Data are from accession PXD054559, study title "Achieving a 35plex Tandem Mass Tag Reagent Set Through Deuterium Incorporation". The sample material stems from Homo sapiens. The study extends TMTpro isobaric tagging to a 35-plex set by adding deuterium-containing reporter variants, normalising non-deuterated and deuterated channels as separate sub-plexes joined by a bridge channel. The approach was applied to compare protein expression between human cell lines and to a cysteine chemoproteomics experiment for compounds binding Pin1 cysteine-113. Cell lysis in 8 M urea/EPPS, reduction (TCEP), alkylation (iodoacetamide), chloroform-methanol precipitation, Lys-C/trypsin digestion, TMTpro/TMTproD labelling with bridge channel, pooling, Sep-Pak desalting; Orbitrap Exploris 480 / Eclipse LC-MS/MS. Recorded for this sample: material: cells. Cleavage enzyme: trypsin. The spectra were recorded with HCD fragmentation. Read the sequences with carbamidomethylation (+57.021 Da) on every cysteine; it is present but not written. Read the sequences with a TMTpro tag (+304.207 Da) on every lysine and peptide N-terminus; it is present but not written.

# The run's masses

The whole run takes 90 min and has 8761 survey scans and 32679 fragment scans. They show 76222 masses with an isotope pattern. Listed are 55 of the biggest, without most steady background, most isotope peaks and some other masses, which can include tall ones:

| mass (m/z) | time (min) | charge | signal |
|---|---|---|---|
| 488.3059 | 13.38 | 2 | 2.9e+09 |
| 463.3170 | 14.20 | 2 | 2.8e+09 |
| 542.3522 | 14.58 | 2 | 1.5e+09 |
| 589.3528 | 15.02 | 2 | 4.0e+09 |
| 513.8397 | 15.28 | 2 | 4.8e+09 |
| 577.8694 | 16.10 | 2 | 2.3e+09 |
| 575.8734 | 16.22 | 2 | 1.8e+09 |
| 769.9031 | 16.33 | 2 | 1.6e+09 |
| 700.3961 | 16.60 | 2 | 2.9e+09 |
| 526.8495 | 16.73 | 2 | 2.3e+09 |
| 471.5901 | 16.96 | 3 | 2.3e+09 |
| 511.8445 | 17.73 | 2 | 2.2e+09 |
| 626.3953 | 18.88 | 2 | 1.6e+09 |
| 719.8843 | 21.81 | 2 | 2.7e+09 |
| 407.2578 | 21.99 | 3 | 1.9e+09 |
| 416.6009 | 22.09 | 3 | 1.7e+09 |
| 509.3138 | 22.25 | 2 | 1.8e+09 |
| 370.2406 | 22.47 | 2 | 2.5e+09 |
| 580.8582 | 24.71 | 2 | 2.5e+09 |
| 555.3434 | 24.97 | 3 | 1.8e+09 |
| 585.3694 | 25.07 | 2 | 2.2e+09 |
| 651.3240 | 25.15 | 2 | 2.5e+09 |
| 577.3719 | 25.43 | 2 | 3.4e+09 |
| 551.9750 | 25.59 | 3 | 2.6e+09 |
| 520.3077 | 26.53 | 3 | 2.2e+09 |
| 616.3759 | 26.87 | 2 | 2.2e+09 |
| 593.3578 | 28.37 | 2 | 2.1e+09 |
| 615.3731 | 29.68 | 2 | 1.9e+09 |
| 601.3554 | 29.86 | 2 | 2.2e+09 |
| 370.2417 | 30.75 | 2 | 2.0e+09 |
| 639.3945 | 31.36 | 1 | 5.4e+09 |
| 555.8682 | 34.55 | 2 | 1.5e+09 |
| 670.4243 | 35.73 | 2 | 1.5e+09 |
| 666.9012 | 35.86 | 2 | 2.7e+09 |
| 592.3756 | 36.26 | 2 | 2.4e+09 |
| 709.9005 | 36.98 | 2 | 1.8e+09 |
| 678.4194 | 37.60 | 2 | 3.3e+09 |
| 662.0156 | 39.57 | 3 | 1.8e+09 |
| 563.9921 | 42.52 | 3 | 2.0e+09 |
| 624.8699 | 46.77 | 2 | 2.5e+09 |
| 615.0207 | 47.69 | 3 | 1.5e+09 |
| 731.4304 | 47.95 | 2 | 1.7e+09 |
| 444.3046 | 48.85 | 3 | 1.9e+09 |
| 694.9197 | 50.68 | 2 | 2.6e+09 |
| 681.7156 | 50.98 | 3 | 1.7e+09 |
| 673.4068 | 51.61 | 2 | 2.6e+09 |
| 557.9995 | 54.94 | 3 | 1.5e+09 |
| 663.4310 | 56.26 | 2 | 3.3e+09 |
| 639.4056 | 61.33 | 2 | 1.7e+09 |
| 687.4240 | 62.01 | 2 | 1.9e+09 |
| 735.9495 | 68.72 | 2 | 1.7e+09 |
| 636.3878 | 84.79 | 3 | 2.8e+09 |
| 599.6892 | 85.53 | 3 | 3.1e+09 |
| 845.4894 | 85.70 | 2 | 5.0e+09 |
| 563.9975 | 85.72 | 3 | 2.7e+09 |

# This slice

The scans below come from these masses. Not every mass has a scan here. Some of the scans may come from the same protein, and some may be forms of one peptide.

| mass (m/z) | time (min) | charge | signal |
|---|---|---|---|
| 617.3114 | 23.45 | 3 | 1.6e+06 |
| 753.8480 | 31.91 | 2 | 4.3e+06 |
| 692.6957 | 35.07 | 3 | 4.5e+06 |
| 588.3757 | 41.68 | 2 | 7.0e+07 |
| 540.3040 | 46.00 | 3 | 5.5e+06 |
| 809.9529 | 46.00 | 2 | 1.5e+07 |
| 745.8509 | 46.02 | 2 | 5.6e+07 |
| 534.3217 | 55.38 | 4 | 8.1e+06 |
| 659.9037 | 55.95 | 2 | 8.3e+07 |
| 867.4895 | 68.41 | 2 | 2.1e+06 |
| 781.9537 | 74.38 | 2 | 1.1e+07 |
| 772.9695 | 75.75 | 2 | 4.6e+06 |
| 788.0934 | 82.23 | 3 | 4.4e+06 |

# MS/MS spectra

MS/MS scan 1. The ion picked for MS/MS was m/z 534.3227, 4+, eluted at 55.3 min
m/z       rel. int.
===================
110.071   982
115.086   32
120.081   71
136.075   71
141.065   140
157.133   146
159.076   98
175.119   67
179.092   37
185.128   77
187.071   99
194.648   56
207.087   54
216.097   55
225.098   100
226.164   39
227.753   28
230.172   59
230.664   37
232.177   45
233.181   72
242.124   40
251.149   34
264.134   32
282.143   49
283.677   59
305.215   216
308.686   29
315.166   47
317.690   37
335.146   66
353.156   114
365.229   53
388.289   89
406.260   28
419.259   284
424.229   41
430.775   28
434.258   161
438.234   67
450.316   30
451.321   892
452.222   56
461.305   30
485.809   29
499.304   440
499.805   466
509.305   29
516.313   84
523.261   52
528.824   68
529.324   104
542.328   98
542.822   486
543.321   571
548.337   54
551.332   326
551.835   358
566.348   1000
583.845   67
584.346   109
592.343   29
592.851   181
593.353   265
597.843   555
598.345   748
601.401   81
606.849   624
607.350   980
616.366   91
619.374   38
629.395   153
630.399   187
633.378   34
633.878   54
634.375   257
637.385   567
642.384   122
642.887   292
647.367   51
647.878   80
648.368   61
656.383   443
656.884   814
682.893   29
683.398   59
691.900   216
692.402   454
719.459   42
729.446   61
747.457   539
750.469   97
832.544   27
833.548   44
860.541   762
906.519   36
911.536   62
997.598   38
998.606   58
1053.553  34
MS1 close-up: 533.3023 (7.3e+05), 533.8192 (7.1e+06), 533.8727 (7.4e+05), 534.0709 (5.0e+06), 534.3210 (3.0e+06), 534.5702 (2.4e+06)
Fragment assignments:
y1+ +K	451.321
y1++	226.164
y2+ +D	566.348
y2++	283.677
y3+ +A	637.385
y4+ +L	750.469
b1+ +E	434.258
b3+ +VT	634.375
b4+ +L	747.457
b5+ +I	860.541
b6+ +H	997.598
b6++	499.304
b7++ +S	542.822
b8++ +Q	606.849
b9++ +V	656.383
b10++ +A	691.900
y2-H2O+	548.337
y3-H2O+	619.374
y7-NH3++	516.313
b3-H2O+	616.366
b4-H2O+	729.446
b8-H2O++	597.843
b10-H2O++	682.893
a1+	406.260
a4+	719.459
a5+	832.544
int AL-CO	157.133
int AD-CO	159.076
int AL	185.128
int AD	187.071
int HS-H2O	207.087
int SQ	216.097
int HS	225.098
int IH	251.149
int SQV	315.166
int HSQ-H2O	335.146
int HSQ	353.156
imm(H)	110.071
tag ion	305.215
b6++ M+1	499.805
b7++ M+1	543.321
b8-H2O++ M+1	598.345
b8++ M+1	607.350
b9++ M+1	656.884
b10-H2O++ M+1	683.398
b10++ M+1	692.402
a5+ M+1	833.548
b6+ M+1	998.606
Peptide candidates: {"EVTLIHSQVALADK as its M+2 isotope": "99%"}
From: Ferroptosis suppressor protein 1 (AIFM2, Q9BRQ8)

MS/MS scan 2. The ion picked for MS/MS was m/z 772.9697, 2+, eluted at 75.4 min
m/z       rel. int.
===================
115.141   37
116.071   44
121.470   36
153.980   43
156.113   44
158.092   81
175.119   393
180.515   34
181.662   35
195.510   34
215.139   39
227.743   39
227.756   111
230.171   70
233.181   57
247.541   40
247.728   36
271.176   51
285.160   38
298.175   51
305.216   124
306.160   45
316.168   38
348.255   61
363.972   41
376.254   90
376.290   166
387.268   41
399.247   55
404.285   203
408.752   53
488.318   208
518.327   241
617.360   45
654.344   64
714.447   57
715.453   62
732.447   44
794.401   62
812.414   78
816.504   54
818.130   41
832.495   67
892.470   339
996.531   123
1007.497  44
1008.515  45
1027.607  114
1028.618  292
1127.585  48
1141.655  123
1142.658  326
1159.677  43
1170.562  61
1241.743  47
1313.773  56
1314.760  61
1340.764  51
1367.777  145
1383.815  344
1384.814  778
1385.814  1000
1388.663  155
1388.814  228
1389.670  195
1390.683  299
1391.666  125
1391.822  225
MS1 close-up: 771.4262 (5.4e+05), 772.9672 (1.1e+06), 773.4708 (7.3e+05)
Fragment assignments:
y1+ +R	175.119
y3+ +VL	387.268
y4+ +T	488.318
y5+ +E	617.360
y9+	1027.607
y10+ +N	1141.655
b1+ +V	404.285
b2+ +N	518.327
b4+ +PV	714.447
y1-NH3+	158.092
y2-NH3+	271.176
a1+	376.290
int PVT	298.175
tag ion	305.216
Peptide candidates: {"VNPVTLETVLR": "99%"}
From: Unconventional myosin-XIX (MYO19, Q96H55)

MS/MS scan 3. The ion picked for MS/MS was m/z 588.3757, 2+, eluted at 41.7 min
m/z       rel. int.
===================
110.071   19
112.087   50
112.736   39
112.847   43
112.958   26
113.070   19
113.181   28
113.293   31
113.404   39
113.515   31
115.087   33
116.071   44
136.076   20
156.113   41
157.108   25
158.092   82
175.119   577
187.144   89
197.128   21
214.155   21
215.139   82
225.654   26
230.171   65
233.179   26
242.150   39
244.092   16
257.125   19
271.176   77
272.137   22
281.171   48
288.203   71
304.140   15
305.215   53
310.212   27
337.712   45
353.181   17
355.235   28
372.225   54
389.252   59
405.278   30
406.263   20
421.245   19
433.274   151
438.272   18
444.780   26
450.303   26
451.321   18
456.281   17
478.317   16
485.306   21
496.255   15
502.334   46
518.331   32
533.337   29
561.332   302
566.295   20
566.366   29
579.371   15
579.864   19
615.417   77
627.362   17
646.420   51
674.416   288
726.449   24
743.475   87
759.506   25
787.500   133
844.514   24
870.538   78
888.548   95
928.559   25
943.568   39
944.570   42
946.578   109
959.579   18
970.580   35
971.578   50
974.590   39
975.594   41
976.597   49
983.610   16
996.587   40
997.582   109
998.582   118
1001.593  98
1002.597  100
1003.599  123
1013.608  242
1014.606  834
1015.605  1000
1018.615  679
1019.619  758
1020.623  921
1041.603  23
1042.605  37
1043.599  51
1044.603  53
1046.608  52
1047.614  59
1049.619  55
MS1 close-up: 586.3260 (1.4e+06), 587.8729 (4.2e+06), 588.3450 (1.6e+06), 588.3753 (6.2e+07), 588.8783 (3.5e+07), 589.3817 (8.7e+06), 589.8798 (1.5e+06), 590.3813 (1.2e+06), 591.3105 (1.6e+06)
Fragment assignments:
y1+ +R	175.119
y2+ +L	288.203
y3+ +T	389.252
y4+ +L	502.334
y5+ +L	615.417
y6+ +Q	743.475
b1+ +Q	433.274
b2+ +Q	561.332
b3+ +L	674.416
b4+ +L	787.500
b5+ +T	888.548
y1-H2O+	157.108
y1-NH3+	158.092
y2-NH3+	271.176
y3-NH3+	372.225
y4-NH3+	485.306
y6-NH3+	726.449
b5-H2O+	870.538
a1+	405.278
a2+	533.337
a3+	646.420
a4+	759.506
prec-H2O++	579.371
prec-NH3++	579.864
int QLL	355.235
int QLLT	456.281
imm(R-NH3)	112.087
tag ion	305.215
Peptide candidates: {"QQLLTLR": "60%", "QQLITIR": "35%"}
From: Pachytene checkpoint protein 2 homolog (TRIP13, Q15645) (or a close relative)

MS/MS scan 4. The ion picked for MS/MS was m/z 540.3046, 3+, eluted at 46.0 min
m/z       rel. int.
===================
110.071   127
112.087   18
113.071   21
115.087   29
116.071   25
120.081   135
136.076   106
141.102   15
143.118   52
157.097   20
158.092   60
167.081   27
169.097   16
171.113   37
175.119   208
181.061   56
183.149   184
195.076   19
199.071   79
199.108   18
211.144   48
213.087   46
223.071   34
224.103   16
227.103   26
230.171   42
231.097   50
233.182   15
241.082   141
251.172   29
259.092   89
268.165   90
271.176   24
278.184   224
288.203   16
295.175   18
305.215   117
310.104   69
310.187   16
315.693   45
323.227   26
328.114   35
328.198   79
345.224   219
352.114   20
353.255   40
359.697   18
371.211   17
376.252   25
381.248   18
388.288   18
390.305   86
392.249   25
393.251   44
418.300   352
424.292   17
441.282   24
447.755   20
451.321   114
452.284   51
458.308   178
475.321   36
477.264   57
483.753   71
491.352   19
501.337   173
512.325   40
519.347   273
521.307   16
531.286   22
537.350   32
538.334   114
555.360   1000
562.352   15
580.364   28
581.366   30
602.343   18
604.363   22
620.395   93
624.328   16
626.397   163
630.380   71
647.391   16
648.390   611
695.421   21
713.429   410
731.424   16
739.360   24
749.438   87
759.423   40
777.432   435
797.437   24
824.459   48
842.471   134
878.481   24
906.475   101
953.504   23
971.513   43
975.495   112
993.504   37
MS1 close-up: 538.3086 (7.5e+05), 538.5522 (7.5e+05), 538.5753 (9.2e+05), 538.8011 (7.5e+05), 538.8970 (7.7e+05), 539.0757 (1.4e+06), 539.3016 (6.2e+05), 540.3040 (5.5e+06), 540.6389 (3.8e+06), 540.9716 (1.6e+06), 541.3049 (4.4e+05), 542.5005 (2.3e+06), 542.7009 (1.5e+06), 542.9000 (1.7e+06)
Fragment assignments:
y1+ +R	175.119
y2+ +I	288.203
y3+ +G	345.224
y4+ +I	458.308
y5+ +P	555.360
y5++	278.184
y6+ +A	626.397
y7+ +S	713.429
y8+ +E	842.471
y9+ +E	971.513
b1+ +L	418.300
b2+ +T	519.347
b3+ +E	648.390
b4+ +E	777.432
b5+ +E	906.475
b6+ +S	993.504
y1-NH3+	158.092
y2-NH3+	271.176
y3-NH3+	328.198
y4-NH3+	441.282
y5-NH3+	538.334
y7-H2O+	695.421
y8-H2O+	824.459
y9-H2O+	953.504
b2-H2O+	501.337
b3-H2O+	630.380
b4-H2O+	759.423
b6-H2O+	975.495
a1+	390.305
a2+	491.352
a3+	620.395
a4+	749.438
a5+	878.481
int AP-CO	141.102
int IG-CO	143.118
int AP	169.097
int IG	171.113
int PI-CO	183.149
int PI	211.144
int TE-H2O	213.087
int TE	231.097
int EE-H2O	241.082
int EE	259.092
int PIG	268.165
int PIGI	381.248
imm(R-NH3)	112.087
tag ion	305.215
Peptide candidates: {"LTEEESAPIGIR": "99%"}
From: Immunoglobulin superfamily member 3 (IGSF3, O75054)

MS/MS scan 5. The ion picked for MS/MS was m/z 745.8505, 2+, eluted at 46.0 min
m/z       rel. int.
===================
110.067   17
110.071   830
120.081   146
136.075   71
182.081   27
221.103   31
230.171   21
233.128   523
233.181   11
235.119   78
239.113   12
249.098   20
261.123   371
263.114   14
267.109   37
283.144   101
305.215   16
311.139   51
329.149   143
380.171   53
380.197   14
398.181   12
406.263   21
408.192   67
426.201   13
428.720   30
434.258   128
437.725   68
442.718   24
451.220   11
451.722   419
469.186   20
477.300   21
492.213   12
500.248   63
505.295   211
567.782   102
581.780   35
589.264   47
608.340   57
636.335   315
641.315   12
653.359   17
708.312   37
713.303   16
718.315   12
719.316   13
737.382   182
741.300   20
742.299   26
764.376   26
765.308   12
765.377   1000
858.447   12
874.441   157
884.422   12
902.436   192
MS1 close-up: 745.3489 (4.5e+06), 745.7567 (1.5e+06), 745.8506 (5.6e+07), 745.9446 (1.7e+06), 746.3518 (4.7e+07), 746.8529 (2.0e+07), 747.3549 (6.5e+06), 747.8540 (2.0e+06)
Fragment assignments:
y1+ +Y	182.081
y2+ +F	329.149
y3+ +Y	492.213
y4+ +P	589.264
b1+ +E	434.258
b2+ +A	505.295
b3+ +M	636.335
b4+ +E	765.377
b5+ +H	902.436
b5++	451.722
b6++ +P	500.248
b7++ +Y	581.780
y2-H2O+	311.139
b5-H2O+	884.422
b5-H2O++	442.718
a1+	406.263
a2+	477.300
a3+	608.340
a4+	737.382
a5+	874.441
int PY-CO	233.128
int HP	235.119
int EH-CO	239.113
int EH-H2O	249.098
int PY	261.123
int EH	267.109
int HPY	398.181
int PYF	408.192
int AMEH	469.186
imm(H)	110.071
imm(F)	120.081
imm(Y)	136.075
tag ion	305.215
Peptide candidates: {"EAMEHPYFY": "99%"}
From: Casein kinase II subunit alpha (CSNK2A1, P68400) (or a close relative)

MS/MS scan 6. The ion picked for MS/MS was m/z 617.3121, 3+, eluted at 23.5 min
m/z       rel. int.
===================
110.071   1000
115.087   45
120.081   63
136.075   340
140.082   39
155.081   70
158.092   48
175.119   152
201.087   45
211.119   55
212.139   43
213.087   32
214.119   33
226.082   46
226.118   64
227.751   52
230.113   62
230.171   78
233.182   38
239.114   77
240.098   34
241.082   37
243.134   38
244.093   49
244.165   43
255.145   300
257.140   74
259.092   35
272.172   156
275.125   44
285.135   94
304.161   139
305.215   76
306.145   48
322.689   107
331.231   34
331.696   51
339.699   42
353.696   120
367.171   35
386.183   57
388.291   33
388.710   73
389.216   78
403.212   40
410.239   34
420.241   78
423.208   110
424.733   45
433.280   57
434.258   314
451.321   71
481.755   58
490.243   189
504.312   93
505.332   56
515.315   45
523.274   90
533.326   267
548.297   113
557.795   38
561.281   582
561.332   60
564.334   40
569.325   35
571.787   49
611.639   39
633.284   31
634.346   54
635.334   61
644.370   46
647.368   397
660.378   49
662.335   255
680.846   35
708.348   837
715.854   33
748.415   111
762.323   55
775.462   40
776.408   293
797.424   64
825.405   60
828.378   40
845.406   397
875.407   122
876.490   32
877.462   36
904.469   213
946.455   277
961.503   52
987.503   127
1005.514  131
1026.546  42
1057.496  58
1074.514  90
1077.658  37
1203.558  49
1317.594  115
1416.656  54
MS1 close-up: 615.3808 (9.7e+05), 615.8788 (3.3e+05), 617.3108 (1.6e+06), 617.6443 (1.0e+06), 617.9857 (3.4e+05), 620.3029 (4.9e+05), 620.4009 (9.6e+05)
Fragment assignments:
y1+ +R	175.119
y2+ +P	272.172
y3+ +M	403.212
y4+ +S	490.243
y5+ +A	561.281
y6+ +F	708.348
y7+ +H	845.406
y7++	423.208
y8+ +T	946.455
y9+ +Q	1074.514
y10+ +E	1203.558
y11+ +N	1317.594
y12+ +V	1416.656
b1+ +E	434.258
b2+ +V	533.326
b3+ +N	647.368
b4+ +E	776.408
b5+ +Q	904.469
b6+ +T	1005.514
b7++ +H	571.787
b9++ +FA	680.846
y1-NH3+	158.092
y2-NH3+	255.145
y3-NH3+	386.183
y7-NH3+	828.378
y9-NH3+	1057.496
b2-H2O+	515.315
b6-H2O+	987.503
b10-NH3++	715.854
a2+	505.332
a4+	748.415
prec-NH3+++	611.639
int TH-CO	211.119
int VN	214.119
int NE-H2O	226.082
int QT	230.113
int TH	239.114
int NE	244.093
int HF-CO	257.140
int HF	285.135
int FAS	306.145
int QTH	367.171
imm(H)	110.071
imm(F)	120.081
tag ion	305.215
Peptide candidates: {"EVNEQTHFASMPR": "99%"}
From: NF-kappa-B-repressing factor (NKRF, O15226)

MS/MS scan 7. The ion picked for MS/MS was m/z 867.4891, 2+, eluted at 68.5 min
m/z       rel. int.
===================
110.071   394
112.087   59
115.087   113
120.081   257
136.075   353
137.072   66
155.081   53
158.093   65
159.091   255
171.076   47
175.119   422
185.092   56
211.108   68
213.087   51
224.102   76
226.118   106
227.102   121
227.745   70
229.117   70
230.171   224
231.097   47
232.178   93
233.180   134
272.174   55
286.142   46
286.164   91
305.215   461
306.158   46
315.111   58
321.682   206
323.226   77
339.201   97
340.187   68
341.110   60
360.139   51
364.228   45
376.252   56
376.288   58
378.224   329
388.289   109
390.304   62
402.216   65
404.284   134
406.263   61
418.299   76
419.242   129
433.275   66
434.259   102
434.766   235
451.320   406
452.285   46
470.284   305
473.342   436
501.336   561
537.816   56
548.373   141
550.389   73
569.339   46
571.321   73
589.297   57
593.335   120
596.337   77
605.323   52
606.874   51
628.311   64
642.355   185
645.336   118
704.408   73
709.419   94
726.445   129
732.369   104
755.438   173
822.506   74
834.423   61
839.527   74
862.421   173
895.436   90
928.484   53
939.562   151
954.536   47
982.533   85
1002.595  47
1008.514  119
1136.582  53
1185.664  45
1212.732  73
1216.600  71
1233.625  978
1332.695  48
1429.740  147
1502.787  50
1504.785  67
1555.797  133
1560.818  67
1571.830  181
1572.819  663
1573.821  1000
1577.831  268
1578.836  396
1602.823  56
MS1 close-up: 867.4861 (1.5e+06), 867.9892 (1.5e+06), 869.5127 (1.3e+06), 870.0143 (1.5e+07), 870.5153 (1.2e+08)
Fragment assignments:
y1+ +R	175.119
y2+ +M	306.158
y3+ +L	419.242
y5+ +PE	645.336
y6+ +S	732.369
y7+ +Y	895.436
y8+ +L	1008.514
y9+ +Q	1136.582
y10+ +P	1233.625
y11+ +V	1332.695
b2+ +PV	501.336
b4+ +PQ	726.445
b5+ +L	839.527
b6+ +Y	1002.595
y1-NH3+	158.093
y3-NH3+	402.216
y5-NH3+	628.311
y10-NH3+	1216.600
b4-NH3+	709.419
b5-NH3+	822.506
a2+	473.342
int PQL	339.201
int PEL	340.187
int PQLYS	589.297
imm(R-NH3)	112.087
imm(Y)	136.075
tag ion	305.215
Peptide candidates: {"PVPQLYSPELMR": "90%"}
From: Unconventional myosin-XIX (MYO19, Q96H55)

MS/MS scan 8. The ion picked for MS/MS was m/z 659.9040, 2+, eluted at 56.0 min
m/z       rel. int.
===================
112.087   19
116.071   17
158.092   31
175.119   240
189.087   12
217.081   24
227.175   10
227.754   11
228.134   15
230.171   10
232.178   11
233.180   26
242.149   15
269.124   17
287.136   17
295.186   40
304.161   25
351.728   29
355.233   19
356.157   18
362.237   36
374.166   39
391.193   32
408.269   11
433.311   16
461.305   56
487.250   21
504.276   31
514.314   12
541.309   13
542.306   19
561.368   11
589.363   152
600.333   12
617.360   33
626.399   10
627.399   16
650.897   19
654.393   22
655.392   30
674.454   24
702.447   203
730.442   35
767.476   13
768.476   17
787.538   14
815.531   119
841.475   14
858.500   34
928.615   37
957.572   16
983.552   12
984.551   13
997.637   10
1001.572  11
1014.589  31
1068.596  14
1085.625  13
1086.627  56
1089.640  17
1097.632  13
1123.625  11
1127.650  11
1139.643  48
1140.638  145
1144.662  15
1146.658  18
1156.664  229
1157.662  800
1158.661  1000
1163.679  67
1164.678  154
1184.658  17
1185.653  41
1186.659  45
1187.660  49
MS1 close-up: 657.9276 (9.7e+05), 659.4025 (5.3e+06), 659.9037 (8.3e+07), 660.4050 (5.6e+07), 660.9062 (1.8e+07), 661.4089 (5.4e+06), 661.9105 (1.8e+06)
Fragment assignments:
y1+ +R	175.119
y2+ +E	304.161
y3+ +S	391.193
y4+ +L	504.276
y5+ +L	617.360
y6+ +L	730.442
y7+ +Q	858.500
y8+ +V	957.572
b1+ +G	362.237
b2+ +V	461.305
b3+ +Q	589.363
b4+ +L	702.447
b5+ +L	815.531
b6+ +L	928.615
y1-NH3+	158.092
y2-NH3+	287.136
y3-NH3+	374.166
y4-NH3+	487.250
y5-NH3+	600.333
y7-NH3+	841.475
b7-H2O+	997.637
a2+	433.311
a3+	561.368
a4+	674.454
a5+	787.538
prec-H2O++	650.897
int QLL	355.233
imm(R-NH3)	112.087
Peptide candidates: {"GVQLLLSER": "99%"}
From: Ferroptosis suppressor protein 1 (AIFM2, Q9BRQ8)

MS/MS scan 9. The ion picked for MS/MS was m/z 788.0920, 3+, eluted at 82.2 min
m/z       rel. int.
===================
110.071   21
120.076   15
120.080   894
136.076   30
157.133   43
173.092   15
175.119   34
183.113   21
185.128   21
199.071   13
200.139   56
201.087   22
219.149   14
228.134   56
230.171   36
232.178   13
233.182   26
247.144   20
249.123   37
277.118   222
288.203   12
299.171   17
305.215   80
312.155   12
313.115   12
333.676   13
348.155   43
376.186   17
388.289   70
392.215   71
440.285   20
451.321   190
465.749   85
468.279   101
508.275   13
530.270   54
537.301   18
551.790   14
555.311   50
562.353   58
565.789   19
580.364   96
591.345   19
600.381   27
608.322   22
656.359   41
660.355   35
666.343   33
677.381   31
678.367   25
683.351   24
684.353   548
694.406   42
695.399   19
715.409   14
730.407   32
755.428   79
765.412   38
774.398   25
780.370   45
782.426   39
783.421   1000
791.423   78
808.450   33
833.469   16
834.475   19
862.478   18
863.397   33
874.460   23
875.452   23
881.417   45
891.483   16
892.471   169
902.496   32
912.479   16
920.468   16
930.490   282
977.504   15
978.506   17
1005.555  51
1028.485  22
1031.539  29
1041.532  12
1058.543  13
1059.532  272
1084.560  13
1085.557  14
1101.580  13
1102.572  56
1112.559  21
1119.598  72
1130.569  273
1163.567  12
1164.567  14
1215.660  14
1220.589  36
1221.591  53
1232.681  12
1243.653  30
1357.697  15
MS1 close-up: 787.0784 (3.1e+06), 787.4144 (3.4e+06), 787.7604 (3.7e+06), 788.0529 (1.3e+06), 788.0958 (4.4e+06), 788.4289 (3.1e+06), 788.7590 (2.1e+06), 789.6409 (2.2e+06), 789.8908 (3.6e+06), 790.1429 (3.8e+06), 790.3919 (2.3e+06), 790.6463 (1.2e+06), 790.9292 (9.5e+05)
Fragment assignments:
y1+ +K	451.321
y2+ +E	580.364
y3+ +N	694.406
y4+ +N[-17.0265]	791.423
y5+ +T	892.471
y6+ +I	1005.555
y7+ +N	1119.598
y8+ +I	1232.681
b1+ +Y	468.279
b2+ +S	555.311
b3+ +E	684.353
b4+ +V	783.421
b5+ +F	930.490
b6+ +E	1059.532
b7+ +A	1130.569
b8+ +I	1243.653
b9+ +N	1357.697
y2-H2O+	562.353
y3-NH3+	677.381
y4-NH3+	774.398
y5-H2O+	874.460
y5-NH3+	875.452
y7-H2O+	1101.580
y7-NH3+	1102.572
y7-NH3++	551.790
y8-NH3+	1215.660
b2-H2O+	537.301
b3-H2O+	666.343
b4-H2O+	765.412
b5-H2O+	912.479
b6-H2O+	1041.532
b7-H2O+	1112.559
a1+	440.285
a3+	656.359
a4+	755.428
a5+	902.496
a6+	1031.539
int AI-CO	157.133
int EA-CO	173.092
int AI	185.128
int TN[-17.0265]	199.071
int IN-CO	200.139
int EA	201.087
int VF-CO	219.149
int IN	228.134
int VF	247.144
int FE-CO	249.123
int FE	277.118
int AIN	299.171
int ITN[-17.0265]	312.155
int TN[-17.0265]N	313.115
int FEA	348.155
int EVF	376.186
imm(F)	120.080
imm(Y)	136.076
tag ion	305.215
Peptide candidates: {"YSEVFEAINITN[-17.0265]NEK": "30%", "YSEVFEAINITNN[-17.0265]EK": "10%"}
From: Casein kinase II subunit alpha (CSNK2A1, P68400) (or a close relative), if the peptide is right

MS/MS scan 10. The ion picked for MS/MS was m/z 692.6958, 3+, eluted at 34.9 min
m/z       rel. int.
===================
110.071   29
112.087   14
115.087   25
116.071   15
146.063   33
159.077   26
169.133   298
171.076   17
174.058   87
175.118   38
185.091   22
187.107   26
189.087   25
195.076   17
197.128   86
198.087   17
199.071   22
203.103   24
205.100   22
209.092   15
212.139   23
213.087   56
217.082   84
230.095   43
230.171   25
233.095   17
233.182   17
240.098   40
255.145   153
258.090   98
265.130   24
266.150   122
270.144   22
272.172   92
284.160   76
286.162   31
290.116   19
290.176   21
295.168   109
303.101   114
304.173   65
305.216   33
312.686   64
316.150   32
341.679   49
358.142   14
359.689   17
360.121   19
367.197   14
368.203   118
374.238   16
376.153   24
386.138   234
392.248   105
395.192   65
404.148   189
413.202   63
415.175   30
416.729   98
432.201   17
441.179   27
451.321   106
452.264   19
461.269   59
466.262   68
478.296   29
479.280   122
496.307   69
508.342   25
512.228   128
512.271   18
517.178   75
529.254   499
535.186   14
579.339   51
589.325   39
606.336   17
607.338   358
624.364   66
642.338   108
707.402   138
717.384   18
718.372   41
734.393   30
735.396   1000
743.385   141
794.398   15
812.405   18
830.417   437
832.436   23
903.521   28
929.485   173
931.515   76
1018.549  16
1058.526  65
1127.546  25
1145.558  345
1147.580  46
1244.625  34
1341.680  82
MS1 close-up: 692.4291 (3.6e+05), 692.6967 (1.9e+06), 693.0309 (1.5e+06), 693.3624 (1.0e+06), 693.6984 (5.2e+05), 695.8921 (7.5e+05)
Fragment assignments:
y1+ +R	175.118
y2+ +P	272.172
y3+ +C	432.201
y4+ +P	529.254
y4++	265.130
y5+ +I	642.338
y6+ +T	743.385
y7+ +S	830.417
y8+ +V	929.485
y9+ +E	1058.526
y10+ +S	1145.558
y11+ +V	1244.625
y12+ +P	1341.680
b1+ +S	392.248
b2+ +S	479.280
b3+ +Q	607.338
b4+ +Q	735.396
b6+ +PV	931.515
b7+ +S	1018.549
b8+ +E	1147.580
y2-NH3+	255.145
y3-NH3+	415.175
y4-NH3+	512.228
y7-H2O+	812.405
y10-H2O+	1127.546
b2-H2O+	461.269
b3-H2O+	589.325
b4-H2O+	717.384
b4-NH3+	718.372
a3+	579.339
a4+	707.402
a6+	903.521
int PV-CO	169.133
int ST-H2O	171.076
int VS	187.107
int ST	189.087
int PV	197.128
int SE-H2O	199.071
int SE	217.082
int PC-CO	230.095
int PC	258.090
int PVS-H2O	266.150
int PVS	284.160
int VSE	316.150
int PVSE	413.202
int PVSEV	512.271
imm(R-NH3)	112.087
tag ion	305.216
Peptide candidates: {"SSQQPVSEVSTIPCPR": "99%"}
From: Pericentriolar material 1 protein (PCM1, Q15154)

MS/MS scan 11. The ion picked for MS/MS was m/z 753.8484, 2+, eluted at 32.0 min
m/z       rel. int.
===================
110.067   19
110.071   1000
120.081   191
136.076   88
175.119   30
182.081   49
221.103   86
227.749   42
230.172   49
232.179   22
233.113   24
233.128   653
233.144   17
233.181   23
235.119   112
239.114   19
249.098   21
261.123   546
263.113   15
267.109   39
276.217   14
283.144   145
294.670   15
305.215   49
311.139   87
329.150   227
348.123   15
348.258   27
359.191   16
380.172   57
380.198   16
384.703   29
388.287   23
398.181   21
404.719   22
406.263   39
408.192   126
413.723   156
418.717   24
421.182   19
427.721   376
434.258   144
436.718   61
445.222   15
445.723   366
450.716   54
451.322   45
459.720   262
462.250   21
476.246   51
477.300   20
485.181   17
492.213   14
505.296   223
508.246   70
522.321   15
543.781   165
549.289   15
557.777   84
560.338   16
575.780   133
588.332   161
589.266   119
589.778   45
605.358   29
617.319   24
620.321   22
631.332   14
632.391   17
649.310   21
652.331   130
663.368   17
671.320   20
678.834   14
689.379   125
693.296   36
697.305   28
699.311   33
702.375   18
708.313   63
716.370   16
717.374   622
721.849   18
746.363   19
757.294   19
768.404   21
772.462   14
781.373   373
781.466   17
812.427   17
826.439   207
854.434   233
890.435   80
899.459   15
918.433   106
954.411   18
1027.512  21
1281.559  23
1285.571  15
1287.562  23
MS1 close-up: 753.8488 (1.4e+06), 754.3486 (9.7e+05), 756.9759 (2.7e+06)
Against scan 5, this peptide measures about 16.00 Da heavier. Recurring here: scan 5's b1+, b2+, y1+, y2+, y3+ and y4+. Shifted by that mass, divided by the ion's charge: scan 5's b3+ to 652.331, b4+ to 781.373, b5+ to 918.433, b5++ to 459.720, b6++ to 508.246.
Fragment assignments:
y1+ +Y	182.081
y2+ +F	329.150
y3+ +Y	492.213
y4+ +P	589.266
b1+ +E	434.258
b2+ +A	505.296
b3+ +M[+15.9949]	652.331
b4+ +E	781.373
b5+ +H	918.433
b5++	459.720
b6++ +P	508.246
b7++ +Y	589.778
y2-H2O+	311.139
b3-CH4SO+	588.332
b4-CH4SO+	717.374
b5-CH4SO+	854.434
b5-H2O++	450.716
a1+	406.263
a2+	477.300
a5+	890.435
prec-CH4SO++	721.849
int AM[+15.9949]E	348.123
int HPY	398.181
int PYF	408.192
int AM[+15.9949]EH	485.181
imm(H)	110.071
imm(F)	120.081
imm(Y)	136.076
tag ion	305.215
Peptide candidates: {"EAM[+15.9949]EHPYFY": "99%"}
From: Casein kinase II subunit alpha (CSNK2A1, P68400) (or a close relative)

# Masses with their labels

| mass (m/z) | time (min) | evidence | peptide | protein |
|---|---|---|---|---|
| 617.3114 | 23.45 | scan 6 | EVNEQTHFASMPR | NKRF |
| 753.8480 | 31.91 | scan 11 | EAM[+15.9949]EHPYFY | CSNK2A1 (or a close relative) |
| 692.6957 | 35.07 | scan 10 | SSQQPVSEVSTIPCPR | PCM1 |
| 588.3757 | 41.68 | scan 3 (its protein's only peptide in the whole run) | QQLLTLR (I or L uncertain) | TRIP13 (or a close relative) (rests on one peptide) |
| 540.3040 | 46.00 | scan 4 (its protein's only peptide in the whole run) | LTEEESAPIGIR | IGSF3 (rests on one peptide) |
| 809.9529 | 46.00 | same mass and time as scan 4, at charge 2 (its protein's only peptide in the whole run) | LTEEESAPIGIR | IGSF3 (rests on one peptide) |
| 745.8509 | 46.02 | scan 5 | EAMEHPYFY | CSNK2A1 (or a close relative) |
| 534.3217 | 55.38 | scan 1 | EVTLIHSQVALADK as its M+2 isotope | AIFM2 |
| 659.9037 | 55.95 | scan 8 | GVQLLLSER | AIFM2 |
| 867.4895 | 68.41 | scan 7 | PVPQLYSPELMR | MYO19 |
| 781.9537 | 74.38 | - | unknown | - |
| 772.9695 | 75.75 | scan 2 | VNPVTLETVLR | MYO19 |
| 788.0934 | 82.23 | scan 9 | YSEVFEAINITN[-17.0265]NEK (only a guess) | CSNK2A1 (or a close relative), if the peptide is right |

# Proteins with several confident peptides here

- Scans 1 and 8: 2 peptides of Ferroptosis suppressor protein 1 (AIFM2, Q9BRQ8). These scans cover residues 169-182 and 200-208 of its 373 residues.
- Scans 2 and 7: 2 peptides of Unconventional myosin-XIX (MYO19, Q96H55). These scans cover residues 43-53 and 80-91 of its 970 residues.